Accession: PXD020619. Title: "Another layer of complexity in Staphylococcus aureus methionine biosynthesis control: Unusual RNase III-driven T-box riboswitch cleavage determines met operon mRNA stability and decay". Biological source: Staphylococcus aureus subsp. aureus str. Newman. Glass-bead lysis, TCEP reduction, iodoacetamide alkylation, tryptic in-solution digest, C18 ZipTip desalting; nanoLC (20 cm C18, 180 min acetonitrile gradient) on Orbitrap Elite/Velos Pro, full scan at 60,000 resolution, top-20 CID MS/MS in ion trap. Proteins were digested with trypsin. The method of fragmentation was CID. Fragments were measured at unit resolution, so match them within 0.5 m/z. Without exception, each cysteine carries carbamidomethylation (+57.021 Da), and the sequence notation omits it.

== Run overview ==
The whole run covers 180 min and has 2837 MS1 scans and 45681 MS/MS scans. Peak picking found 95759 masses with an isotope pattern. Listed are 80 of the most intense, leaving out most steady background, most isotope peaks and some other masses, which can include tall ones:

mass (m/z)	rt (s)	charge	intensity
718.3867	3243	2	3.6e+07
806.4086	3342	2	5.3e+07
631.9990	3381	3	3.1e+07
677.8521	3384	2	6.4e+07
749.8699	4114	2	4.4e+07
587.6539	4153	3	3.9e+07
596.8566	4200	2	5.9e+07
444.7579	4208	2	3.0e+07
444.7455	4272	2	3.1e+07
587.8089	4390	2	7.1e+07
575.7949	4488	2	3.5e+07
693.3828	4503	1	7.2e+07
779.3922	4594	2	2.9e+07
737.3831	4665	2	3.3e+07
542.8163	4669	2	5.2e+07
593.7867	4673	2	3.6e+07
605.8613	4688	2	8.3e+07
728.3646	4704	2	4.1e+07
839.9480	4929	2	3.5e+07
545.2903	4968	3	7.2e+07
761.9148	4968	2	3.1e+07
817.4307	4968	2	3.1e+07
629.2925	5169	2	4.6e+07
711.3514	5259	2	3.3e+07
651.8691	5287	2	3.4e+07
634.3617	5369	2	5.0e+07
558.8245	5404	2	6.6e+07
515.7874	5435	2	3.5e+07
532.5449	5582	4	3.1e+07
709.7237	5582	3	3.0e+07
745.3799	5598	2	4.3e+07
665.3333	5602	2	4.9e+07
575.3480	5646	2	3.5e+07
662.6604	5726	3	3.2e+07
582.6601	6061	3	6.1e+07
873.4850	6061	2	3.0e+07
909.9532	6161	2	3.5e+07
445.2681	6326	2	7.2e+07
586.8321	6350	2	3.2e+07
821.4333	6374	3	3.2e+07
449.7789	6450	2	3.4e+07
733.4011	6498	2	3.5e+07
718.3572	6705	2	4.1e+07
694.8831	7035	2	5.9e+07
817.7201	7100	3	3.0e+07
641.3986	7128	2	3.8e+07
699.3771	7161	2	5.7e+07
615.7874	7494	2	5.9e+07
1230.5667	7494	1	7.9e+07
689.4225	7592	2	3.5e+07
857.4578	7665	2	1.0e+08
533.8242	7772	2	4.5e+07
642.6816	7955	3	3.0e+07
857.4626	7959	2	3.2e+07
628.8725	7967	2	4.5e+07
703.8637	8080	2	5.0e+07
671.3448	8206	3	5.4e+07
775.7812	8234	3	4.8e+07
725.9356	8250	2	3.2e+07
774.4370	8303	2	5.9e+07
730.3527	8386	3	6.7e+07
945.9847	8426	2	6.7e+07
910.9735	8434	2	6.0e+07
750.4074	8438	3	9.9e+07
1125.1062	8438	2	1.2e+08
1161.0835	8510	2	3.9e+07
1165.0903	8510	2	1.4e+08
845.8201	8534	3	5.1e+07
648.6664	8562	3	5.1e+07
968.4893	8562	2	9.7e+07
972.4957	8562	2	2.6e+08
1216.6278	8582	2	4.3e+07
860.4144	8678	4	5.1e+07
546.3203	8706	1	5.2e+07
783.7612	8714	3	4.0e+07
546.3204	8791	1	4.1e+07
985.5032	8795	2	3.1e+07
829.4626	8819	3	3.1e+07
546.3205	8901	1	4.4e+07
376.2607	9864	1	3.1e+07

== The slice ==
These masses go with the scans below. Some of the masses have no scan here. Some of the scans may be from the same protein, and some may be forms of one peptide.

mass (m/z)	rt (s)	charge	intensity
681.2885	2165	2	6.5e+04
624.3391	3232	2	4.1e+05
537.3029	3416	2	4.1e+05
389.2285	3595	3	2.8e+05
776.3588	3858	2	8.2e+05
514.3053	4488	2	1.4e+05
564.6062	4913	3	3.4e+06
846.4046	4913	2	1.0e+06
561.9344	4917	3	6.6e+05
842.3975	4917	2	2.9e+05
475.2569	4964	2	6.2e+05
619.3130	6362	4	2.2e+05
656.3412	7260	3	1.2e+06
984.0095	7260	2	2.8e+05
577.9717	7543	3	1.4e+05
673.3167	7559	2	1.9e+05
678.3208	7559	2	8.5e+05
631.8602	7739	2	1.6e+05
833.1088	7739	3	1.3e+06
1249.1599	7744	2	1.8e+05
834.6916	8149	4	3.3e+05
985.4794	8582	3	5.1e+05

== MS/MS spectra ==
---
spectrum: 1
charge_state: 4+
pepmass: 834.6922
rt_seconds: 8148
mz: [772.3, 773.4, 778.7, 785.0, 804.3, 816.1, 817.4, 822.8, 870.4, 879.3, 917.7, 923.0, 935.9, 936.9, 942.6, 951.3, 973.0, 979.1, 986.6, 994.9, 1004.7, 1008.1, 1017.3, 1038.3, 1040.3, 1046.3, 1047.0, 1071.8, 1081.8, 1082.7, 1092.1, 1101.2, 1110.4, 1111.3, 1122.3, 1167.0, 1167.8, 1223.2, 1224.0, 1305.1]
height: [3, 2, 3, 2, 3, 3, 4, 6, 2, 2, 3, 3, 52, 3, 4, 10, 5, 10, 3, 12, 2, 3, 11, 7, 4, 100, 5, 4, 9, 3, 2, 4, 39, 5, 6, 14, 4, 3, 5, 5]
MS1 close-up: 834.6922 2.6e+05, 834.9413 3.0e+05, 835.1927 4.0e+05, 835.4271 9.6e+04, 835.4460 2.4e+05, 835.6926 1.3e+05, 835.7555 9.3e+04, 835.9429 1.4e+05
Peptide candidates:
- SLSDEPVYILGSSSGSIVAMHVLK[Label:13C(6)15N(2)]DYPEVVK[Label:13C(6)15N(2)]: very strong, 99%
Source protein: Uncharacterized hydrolase SAV2581 (SAV2581, Q99R57)
Peak identities:
951.3,y17^2
994.9,y18^2
1038.3,y19^2
1081.8,y20^2
1110.4,y21^2
1167.0,y22^2
1223.2,y23^2
935.9,y26^3
1017.3,y28^3
1046.3,y29^3

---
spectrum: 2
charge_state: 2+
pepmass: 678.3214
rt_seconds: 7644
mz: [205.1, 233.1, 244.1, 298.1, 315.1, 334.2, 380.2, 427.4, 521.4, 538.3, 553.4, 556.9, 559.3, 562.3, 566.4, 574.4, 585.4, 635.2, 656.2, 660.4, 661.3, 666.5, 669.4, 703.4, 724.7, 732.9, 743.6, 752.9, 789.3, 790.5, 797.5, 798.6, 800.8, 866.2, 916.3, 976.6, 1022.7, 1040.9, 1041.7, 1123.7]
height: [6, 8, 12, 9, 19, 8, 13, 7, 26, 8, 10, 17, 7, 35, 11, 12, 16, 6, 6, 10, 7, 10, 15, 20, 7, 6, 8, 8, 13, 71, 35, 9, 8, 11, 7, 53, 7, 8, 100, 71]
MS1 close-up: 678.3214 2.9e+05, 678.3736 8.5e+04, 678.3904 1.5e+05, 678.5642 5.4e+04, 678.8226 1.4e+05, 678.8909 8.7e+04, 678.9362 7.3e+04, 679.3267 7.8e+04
Peptide candidates:
- TMFWSEFEIR[Label:13C(6)15N(4)]: very strong, 99%
Source protein: Uncharacterized hydrolase SAV2581 (SAV2581, Q99R57)
Peak identities:
298.1,y2
427.4,y3
574.4,y4
703.4,y5
790.5,y6
976.6,y7
1123.7,y8
562.3,y8^2
233.1,b2
380.2,b3
566.4,b4
553.4,y8-18^2
635.2,b5-18
205.1,a2
538.3,a4
669.4,parent-18^2

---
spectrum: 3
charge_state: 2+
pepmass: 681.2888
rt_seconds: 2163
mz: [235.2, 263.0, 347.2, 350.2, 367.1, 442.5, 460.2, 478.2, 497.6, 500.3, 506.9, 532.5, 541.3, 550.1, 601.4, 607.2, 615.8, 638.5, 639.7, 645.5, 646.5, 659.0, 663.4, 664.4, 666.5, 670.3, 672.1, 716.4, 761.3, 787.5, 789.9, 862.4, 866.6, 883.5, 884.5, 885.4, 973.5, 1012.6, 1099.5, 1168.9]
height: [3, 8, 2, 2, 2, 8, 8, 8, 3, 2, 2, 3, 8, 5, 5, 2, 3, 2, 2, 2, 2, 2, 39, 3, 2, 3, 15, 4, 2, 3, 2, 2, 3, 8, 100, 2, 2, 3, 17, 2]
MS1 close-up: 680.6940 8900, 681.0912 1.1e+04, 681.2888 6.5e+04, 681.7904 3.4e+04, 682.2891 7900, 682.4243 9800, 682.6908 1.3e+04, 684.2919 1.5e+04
Peptide candidates:
- MMSQPADTEEGR[Label:13C(6)15N(4)]: very strong, 99%
Source protein: Uncharacterized hydrolase SAV2581 (SAV2581, Q99R57)
Peak identities:
500.3,y4
601.4,y5
716.4,y6
787.5,y7
884.5,y8
442.5,y8^2
1012.6,y9
1099.5,y10
615.8,y11^2
350.2,b3
478.2,b4
761.3,b7
862.4,b8
866.6,y8-18
541.3,y10-18^2
460.2,b4-18
973.5,b9-18
235.2,a2
672.1,parent-18^2
885.4,y8 13C

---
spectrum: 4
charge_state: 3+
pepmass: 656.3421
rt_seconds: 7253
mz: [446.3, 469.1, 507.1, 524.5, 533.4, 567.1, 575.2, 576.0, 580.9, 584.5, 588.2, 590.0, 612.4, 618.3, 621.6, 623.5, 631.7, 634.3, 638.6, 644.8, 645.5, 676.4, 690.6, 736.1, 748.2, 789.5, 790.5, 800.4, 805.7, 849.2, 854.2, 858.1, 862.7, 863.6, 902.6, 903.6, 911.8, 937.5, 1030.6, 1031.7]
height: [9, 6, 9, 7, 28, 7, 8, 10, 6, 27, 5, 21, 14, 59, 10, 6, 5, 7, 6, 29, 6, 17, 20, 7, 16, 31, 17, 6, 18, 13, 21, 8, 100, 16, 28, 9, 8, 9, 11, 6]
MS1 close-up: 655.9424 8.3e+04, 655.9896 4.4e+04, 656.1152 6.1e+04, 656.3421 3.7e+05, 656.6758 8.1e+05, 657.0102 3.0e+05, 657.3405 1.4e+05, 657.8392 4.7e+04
Peptide candidates:
- DKNDDIVHQILTEGLEK: very strong, 99%
Source protein: Uncharacterized hydrolase SAV2581 (SAV2581, Q99R57)
Peak identities:
446.3,y4
676.4,y6
789.5,y7
902.6,y8
1030.6,y9
584.5,y10^2
690.6,y12^2
748.2,y13^2
805.7,y14^2
862.7,y15^2
618.3,y16^3
588.2,b5
800.4,b7
937.5,b8
533.4,b9^2
590.0,b10^2
507.1,y9-18^2
524.5,b9-18^2
580.9,b10-18^2
790.5,y7 13C
903.6,y8 13C
1031.7,y9 13C

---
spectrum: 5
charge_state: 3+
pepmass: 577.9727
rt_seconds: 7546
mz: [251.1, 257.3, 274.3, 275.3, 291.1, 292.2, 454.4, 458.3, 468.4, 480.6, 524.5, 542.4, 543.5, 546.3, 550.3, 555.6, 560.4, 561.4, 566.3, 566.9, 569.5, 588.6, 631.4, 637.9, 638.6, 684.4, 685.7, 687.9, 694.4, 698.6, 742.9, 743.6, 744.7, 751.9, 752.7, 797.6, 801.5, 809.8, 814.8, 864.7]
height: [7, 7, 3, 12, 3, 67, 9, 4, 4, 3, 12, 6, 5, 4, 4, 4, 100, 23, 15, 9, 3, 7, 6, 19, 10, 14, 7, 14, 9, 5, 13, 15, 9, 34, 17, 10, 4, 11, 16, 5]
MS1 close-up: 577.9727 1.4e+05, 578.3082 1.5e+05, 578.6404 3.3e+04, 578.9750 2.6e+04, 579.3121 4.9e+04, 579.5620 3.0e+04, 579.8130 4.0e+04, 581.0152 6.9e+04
Peptide candidates:
- NDDIVHQILTEGLEK[Label:13C(6)15N(2)]: very strong, 99%
Source protein: Uncharacterized hydrolase SAV2581 (SAV2581, Q99R57)
Peak identities:
454.4,y4
292.2,y5^2
684.4,y6
797.6,y7
588.6,y10^2
637.9,y11^2
751.9,y13^2
809.8,y14^2
458.3,b4
694.4,b6
468.4,b8^2
685.7,y12-18^2
566.3,y5-17 or b10-18^2

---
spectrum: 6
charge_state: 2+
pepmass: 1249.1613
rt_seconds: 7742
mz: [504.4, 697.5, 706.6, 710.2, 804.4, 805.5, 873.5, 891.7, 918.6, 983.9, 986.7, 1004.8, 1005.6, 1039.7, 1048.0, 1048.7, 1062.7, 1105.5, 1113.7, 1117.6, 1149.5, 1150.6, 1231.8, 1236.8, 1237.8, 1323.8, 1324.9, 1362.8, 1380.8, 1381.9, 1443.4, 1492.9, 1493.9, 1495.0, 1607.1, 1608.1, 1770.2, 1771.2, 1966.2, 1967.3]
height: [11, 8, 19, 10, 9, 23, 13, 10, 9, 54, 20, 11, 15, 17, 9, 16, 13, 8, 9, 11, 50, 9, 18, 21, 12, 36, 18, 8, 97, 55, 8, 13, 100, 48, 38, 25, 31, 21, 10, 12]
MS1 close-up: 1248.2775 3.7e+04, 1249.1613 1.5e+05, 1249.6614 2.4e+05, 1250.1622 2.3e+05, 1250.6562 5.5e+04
Peptide candidates:
- SLSDEPVYILGSSSGSIVAMHVLK[Label:13C(6)15N(2)]: very strong, 99%
Source protein: Uncharacterized hydrolase SAV2581 (SAV2581, Q99R57)
Peak identities:
706.6,y6
805.5,y7
918.6,y8
1005.6,y9
1062.7,y10
1236.8,y12
1323.8,y13
1380.8,y14
1493.9,y15
1607.1,y16
804.4,y16^2
1770.2,y17
1966.2,y19
983.9,y19^2
1105.5,y21^2
891.7,b8
1004.8,b9
1117.6,b10
1492.9,b15
1362.8,y14-18
710.2,b7-18
873.5,b8-18
986.7,b9-18
504.4,y4 or a5
1149.5,y22^2 or y11
1237.8,y12 13C
1324.9,y13 13C
1381.9,y14 13C
1495.0,y15 13C
1608.1,y16 13C
1771.2,y17 13C
1967.3,y19 13C

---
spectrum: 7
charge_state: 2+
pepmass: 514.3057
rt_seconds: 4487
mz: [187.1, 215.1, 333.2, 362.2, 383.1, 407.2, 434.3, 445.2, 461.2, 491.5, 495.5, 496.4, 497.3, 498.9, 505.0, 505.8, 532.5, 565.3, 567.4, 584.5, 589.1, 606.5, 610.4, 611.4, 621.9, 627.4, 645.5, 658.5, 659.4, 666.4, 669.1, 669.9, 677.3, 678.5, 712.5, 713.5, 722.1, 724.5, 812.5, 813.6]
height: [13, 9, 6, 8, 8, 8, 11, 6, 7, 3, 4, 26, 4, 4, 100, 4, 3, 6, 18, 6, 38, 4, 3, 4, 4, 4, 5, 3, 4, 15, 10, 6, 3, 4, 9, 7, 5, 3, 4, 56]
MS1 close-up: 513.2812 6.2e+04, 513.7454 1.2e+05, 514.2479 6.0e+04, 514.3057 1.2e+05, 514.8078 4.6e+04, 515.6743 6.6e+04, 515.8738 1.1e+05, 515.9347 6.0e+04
Peptide candidates:
- TLFVALNNK[Label:13C(6)15N(2)]: very strong, 99%
Source protein: Uncharacterized protein (NWMN_2036, A0A0H3K9T3)
Peak identities:
383.1,y3
496.4,y4
567.4,y5
666.4,y6
813.6,y7
215.1,b2
362.2,b3
461.2,b4
532.5,b5
645.5,b6
627.4,b6-18
187.1,a2
505.0,parent-18^2
497.3,y4 13C

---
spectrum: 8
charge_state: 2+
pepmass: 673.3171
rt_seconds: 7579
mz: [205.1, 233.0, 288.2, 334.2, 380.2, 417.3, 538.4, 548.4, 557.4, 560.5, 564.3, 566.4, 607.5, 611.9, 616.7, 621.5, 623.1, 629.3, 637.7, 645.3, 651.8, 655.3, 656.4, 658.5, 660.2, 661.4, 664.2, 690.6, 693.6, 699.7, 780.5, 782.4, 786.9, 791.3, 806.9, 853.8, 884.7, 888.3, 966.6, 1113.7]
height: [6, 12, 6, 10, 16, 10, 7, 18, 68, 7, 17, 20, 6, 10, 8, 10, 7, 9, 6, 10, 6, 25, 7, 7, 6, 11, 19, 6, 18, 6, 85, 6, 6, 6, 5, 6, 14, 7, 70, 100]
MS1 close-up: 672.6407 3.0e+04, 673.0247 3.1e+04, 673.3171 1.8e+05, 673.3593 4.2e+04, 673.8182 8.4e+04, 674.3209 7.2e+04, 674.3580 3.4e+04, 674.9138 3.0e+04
Relative to scan 2, the neutral mass is about 10.01 Da lighter. Recurring here: scan 2's b2, b3 and b4. Shifted by that mass: that scan's y2 to 288.2, y3 to 417.3, y4 to 564.3, y5 to 693.6, y6 to 780.5.
Peptide candidates:
- TMFWSEFEIR: very strong, 99%
Source protein: Uncharacterized hydrolase SAV2581 (SAV2581, Q99R57)
Peak identities:
288.2,y2
417.3,y3
564.3,y4
693.6,y5
780.5,y6
966.6,y7
1113.7,y8
557.4,y8^2
623.1,y9^2
233.0,b2
380.2,b3
566.4,b4
782.4,b6
548.4,b4-18
205.1,a2
538.4,a4
664.2,parent-18^2

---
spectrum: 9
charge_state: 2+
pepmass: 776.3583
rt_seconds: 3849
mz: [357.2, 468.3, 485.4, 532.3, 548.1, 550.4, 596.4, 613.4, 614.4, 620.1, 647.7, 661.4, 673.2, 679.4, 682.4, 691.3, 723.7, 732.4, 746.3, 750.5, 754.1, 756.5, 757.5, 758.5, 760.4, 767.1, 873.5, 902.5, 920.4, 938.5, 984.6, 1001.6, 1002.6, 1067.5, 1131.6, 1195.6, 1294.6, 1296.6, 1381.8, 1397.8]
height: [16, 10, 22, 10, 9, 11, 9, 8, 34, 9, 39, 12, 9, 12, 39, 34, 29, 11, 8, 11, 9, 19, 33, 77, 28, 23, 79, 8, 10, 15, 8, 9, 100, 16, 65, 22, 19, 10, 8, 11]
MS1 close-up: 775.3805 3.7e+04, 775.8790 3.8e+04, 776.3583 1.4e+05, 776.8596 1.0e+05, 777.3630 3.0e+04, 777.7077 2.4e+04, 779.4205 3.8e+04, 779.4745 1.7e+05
Peptide candidates:
- GLSYEEVCEQTTK[Label:13C(6)15N(2)]: very strong, 99%
Source protein: TatD related DNase (NWMN_0454, A0A0H3KEI4)
Peak identities:
357.2,y3
485.4,y4
614.4,y5
873.5,y7
1002.6,y8
1131.6,y9
1294.6,y10
647.7,y10^2
1381.8,y11
691.3,y11^2
550.4,b5
679.4,b6
938.5,b8
1067.5,b9
1195.6,b10
1296.6,b11
1397.8,b12
468.3,y4-17
596.4,y5-18
756.5,y6-18
984.6,y8-18
682.4,y11-18^2
532.3,b5-18
661.4,b6-18
760.4,b7-18
920.4,b8-18

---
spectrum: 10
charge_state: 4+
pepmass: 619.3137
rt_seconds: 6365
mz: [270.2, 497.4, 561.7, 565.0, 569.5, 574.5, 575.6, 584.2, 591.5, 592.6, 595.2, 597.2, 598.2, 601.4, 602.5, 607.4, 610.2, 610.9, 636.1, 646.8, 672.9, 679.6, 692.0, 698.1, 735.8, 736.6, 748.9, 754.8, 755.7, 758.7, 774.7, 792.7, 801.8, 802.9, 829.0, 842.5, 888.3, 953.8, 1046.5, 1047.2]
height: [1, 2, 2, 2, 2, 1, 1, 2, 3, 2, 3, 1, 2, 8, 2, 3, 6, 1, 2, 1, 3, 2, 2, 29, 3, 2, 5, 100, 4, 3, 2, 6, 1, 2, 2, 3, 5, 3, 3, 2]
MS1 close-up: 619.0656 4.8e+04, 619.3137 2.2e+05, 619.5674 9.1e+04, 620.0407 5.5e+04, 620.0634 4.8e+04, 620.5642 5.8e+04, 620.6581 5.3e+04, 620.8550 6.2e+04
Peptide candidates:
- VIGIGEMGLDYHWDK[Label:13C(6)15N(2)]SPADVQK[Label:13C(6)15N(2)]: very strong, 99%
Source protein: TatD related DNase (NWMN_0454, A0A0H3KEI4)
Peak identities:
497.4,y4
802.9,y13^2
888.3,y15^2
953.8,y16^2
1046.5,y18^2
698.1,y18^3
754.8,y20^3
792.7,y21^3
569.5,b6

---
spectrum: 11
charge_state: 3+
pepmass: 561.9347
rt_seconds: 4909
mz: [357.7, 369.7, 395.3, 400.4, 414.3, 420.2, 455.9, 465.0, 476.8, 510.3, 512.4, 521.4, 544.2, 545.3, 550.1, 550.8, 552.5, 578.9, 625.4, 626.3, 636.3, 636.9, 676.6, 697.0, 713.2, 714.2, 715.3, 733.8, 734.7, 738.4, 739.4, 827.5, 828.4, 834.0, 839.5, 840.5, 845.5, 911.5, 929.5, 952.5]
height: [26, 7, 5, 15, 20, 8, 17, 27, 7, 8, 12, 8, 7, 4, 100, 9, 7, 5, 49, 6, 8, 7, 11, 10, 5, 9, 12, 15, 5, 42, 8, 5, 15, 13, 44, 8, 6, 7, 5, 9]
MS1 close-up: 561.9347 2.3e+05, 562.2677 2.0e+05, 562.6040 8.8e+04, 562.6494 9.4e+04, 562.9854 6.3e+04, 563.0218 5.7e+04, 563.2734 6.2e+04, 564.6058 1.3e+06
Peptide candidates:
- QYTHSDITLDDFTK: very strong, 99%
Source protein: Uncharacterized hydrolase SAV2581 (SAV2581, Q99R57)
Peak identities:
395.3,y3
510.3,y4
625.4,y5
738.4,y6
369.7,y6^2
839.5,y7
420.2,y7^2
952.5,y8
476.8,y8^2
697.0,y12^2
845.5,b7
715.3,b6-17
827.5,b7-18
828.4,b7-17
414.3,b7-18^2
521.4,b9-18^2
578.9,b10-18^2
636.3,b11-18^2
465.0,b8-18^2 or y12^3
626.3,y5 13C
739.4,y6 13C
840.5,y7 13C

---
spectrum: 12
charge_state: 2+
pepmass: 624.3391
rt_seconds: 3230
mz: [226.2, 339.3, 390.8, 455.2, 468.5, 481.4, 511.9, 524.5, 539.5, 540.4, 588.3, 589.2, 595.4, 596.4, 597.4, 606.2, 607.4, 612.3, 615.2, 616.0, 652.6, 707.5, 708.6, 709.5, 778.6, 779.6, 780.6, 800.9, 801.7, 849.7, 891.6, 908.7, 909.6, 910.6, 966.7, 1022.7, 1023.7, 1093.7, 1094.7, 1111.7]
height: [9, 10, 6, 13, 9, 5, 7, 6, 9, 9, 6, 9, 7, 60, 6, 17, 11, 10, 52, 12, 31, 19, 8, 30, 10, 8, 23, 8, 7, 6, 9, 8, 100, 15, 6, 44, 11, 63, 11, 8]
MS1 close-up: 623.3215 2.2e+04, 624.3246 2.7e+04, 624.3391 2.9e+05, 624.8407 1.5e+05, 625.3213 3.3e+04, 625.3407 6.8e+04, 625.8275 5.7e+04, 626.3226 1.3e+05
Peptide candidates:
- R[Label:13C(6)15N(4)]DAQDIAELAK[Label:13C(6)15N(2)]: very strong, 99%
Source protein: Uncharacterized hydrolase SAV2581 (SAV2581, Q99R57)
Peak identities:
226.2,y2
339.3,y3
468.5,y4
539.5,y5
652.6,y6
966.7,y9
481.4,b4
596.4,b5
709.5,b6
780.6,b7
390.8,b7^2
909.6,b8
1022.7,b9
511.9,b9^2
1093.7,b10
891.6,b8-18
615.2,parent-18^2
597.4,b5 13C
910.6,b8 13C
1023.7,b9 13C
1094.7,b10 13C

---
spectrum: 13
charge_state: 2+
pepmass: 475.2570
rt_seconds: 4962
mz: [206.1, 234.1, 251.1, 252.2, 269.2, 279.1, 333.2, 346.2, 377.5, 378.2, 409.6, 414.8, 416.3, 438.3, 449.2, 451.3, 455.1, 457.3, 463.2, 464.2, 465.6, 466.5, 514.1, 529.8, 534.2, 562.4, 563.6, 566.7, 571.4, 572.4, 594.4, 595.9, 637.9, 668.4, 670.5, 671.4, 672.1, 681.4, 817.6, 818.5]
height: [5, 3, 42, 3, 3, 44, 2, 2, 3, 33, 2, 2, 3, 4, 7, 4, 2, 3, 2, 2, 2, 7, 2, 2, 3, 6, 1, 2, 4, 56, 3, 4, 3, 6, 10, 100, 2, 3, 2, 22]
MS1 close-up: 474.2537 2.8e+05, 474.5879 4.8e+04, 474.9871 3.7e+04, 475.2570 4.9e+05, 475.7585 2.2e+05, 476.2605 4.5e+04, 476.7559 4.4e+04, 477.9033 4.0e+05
Peptide candidates:
- MFVVGFNK[Label:13C(6)15N(2)]: very strong, 99%
Source protein: TatD related DNase (NWMN_0454, A0A0H3KEI4)
Peak identities:
269.2,y2
416.3,y3
572.4,y5
671.4,y6
818.5,y7
279.1,b2
378.2,b3
534.2,b5
681.4,b6
251.1,a2

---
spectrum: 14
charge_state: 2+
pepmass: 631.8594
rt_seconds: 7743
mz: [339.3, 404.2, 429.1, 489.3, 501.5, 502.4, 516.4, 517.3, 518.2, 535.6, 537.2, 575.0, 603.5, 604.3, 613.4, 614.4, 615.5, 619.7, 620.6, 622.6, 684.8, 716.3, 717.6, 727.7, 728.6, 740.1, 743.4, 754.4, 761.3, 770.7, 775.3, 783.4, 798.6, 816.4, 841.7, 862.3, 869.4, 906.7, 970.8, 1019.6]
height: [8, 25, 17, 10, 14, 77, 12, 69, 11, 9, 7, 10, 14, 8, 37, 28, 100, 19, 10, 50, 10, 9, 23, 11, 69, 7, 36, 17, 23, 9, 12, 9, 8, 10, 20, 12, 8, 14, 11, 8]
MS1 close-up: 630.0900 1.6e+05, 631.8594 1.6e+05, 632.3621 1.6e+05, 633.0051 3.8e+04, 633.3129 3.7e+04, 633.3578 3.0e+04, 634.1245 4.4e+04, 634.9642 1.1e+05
Peptide candidates:
- EYELLIYLAK[Label:13C(6)15N(2)]: very strong, 99%
Source protein: Transcriptional regulatory protein SrrA (srrA, Q9L524)
Peak identities:
339.3,y3
502.4,y4
615.5,y5
728.6,y6
841.7,y7
970.8,y8
404.2,b3-18
517.3,b4-18
743.4,b6-18
1019.6,b8-18
622.6,parent-18^2
518.2,b4-18 13C

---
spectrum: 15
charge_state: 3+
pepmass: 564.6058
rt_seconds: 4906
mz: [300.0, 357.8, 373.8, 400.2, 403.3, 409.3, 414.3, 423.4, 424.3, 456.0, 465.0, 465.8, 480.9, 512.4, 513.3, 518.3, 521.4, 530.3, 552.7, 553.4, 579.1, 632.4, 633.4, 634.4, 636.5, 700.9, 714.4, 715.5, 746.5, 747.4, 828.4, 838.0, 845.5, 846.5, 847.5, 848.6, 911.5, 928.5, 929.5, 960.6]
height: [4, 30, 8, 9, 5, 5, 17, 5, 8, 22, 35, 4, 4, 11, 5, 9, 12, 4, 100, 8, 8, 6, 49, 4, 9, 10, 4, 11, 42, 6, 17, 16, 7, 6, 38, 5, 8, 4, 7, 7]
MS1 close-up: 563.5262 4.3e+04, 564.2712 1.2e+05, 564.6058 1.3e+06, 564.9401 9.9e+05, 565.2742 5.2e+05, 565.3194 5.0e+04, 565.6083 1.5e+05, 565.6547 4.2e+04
Against scan 11, the neutral mass is about 8.01 Da heavier. Recurring here: that scan's b7. Shifted by that mass, divided by the ion's charge: scan 11's y3 to 403.3, y4 to 518.3, y5 to 633.4, y6 to 746.5, y6^2 to 373.8.
Peptide candidates:
- QYTHSDITLDDFTK[Label:13C(6)15N(2)]: very strong, 99%
Source protein: Uncharacterized hydrolase SAV2581 (SAV2581, Q99R57)
Peak identities:
403.3,y3
518.3,y4
633.4,y5
746.5,y6
373.8,y6^2
847.5,y7
424.3,y7^2
960.6,y8
480.9,y8^2
700.9,y12^2
845.5,b7
423.4,b7^2
714.4,b6-18
828.4,b7-17
414.3,b7-18^2
928.5,b8-18
465.0,b8-18^2
521.4,b9-18^2
579.1,b10-18^2
636.5,b11-18^2
634.4,y5 13C
747.4,y6 13C
848.6,y7 13C

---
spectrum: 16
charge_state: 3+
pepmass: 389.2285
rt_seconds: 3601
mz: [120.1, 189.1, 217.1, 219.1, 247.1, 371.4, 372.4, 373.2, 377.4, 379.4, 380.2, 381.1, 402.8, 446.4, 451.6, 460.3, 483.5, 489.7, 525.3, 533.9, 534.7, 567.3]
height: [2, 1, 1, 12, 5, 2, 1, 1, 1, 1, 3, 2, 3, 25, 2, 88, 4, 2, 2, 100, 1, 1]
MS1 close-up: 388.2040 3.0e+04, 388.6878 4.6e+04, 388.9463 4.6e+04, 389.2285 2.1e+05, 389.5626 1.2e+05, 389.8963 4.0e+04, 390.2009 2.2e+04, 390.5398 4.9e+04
Peptide candidates:
- VFDR[Label:13C(6)15N(4)]EQLLK[Label:13C(6)15N(2)]: very strong, 99%
Source protein: Transcriptional regulatory protein SrrA (srrA, Q9L524)
Peak identities:
402.8,y6^2
460.3,y7^2
533.9,y8^2
247.1,b2
219.1,a2
120.1,imm(F)

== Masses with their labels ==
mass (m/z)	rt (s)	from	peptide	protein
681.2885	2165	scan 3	MMSQPADTEEGR[Label:13C(6)15N(4)]	SAV2581
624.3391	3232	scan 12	R[Label:13C(6)15N(4)]DAQDIAELAK[Label:13C(6)15N(2)]	SAV2581
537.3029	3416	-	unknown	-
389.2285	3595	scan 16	VFDR[Label:13C(6)15N(4)]EQLLK[Label:13C(6)15N(2)]	srrA
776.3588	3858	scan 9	GLSYEEVCEQTTK[Label:13C(6)15N(2)]	TatD related DNase (A0A0H3KEI4)
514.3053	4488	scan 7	TLFVALNNK[Label:13C(6)15N(2)]	Uncharacterized protein (A0A0H3K9T3)
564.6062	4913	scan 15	QYTHSDITLDDFTK[Label:13C(6)15N(2)]	SAV2581
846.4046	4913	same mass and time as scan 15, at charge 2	QYTHSDITLDDFTK[Label:13C(6)15N(2)]	SAV2581
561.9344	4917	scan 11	QYTHSDITLDDFTK	SAV2581
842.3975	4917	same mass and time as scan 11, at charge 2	QYTHSDITLDDFTK	SAV2581
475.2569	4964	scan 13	MFVVGFNK[Label:13C(6)15N(2)]	TatD related DNase (A0A0H3KEI4)
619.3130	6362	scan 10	VIGIGEMGLDYHWDK[Label:13C(6)15N(2)]SPADVQK[Label:13C(6)15N(2)]	TatD related DNase (A0A0H3KEI4)
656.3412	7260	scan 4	DKNDDIVHQILTEGLEK	SAV2581
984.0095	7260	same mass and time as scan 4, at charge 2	DKNDDIVHQILTEGLEK	SAV2581
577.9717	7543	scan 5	NDDIVHQILTEGLEK[Label:13C(6)15N(2)]	SAV2581
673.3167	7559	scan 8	TMFWSEFEIR	SAV2581
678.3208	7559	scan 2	TMFWSEFEIR[Label:13C(6)15N(4)]	SAV2581
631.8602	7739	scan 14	EYELLIYLAK[Label:13C(6)15N(2)]	srrA
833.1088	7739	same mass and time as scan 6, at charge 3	SLSDEPVYILGSSSGSIVAMHVLK[Label:13C(6)15N(2)]	SAV2581
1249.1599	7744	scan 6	SLSDEPVYILGSSSGSIVAMHVLK[Label:13C(6)15N(2)]	SAV2581
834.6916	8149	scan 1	SLSDEPVYILGSSSGSIVAMHVLK[Label:13C(6)15N(2)]DYPEVVK[Label:13C(6)15N(2)]	SAV2581
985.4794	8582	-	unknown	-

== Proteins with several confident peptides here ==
- Scans 1, 2, 3, 4, 5, 6, 8, 11, 12 and 15: 8 peptides of Uncharacterized hydrolase SAV2581 (SAV2581, Q99R57). These scans cover residues 80-121, 142-158, 176-187 and 194-217 of its 276 residues.
- Scans 9, 10 and 13: 3 peptides of TatD related DNase (NWMN_0454, A0A0H3KEI4). These scans cover residues 33-40, 87-108 and 235-247 of its 257 residues.
- Scans 14 and 16: 2 peptides of Transcriptional regulatory protein SrrA (srrA, Q9L524). These scans cover residues 163-172 and 177-185 of its 241 residues.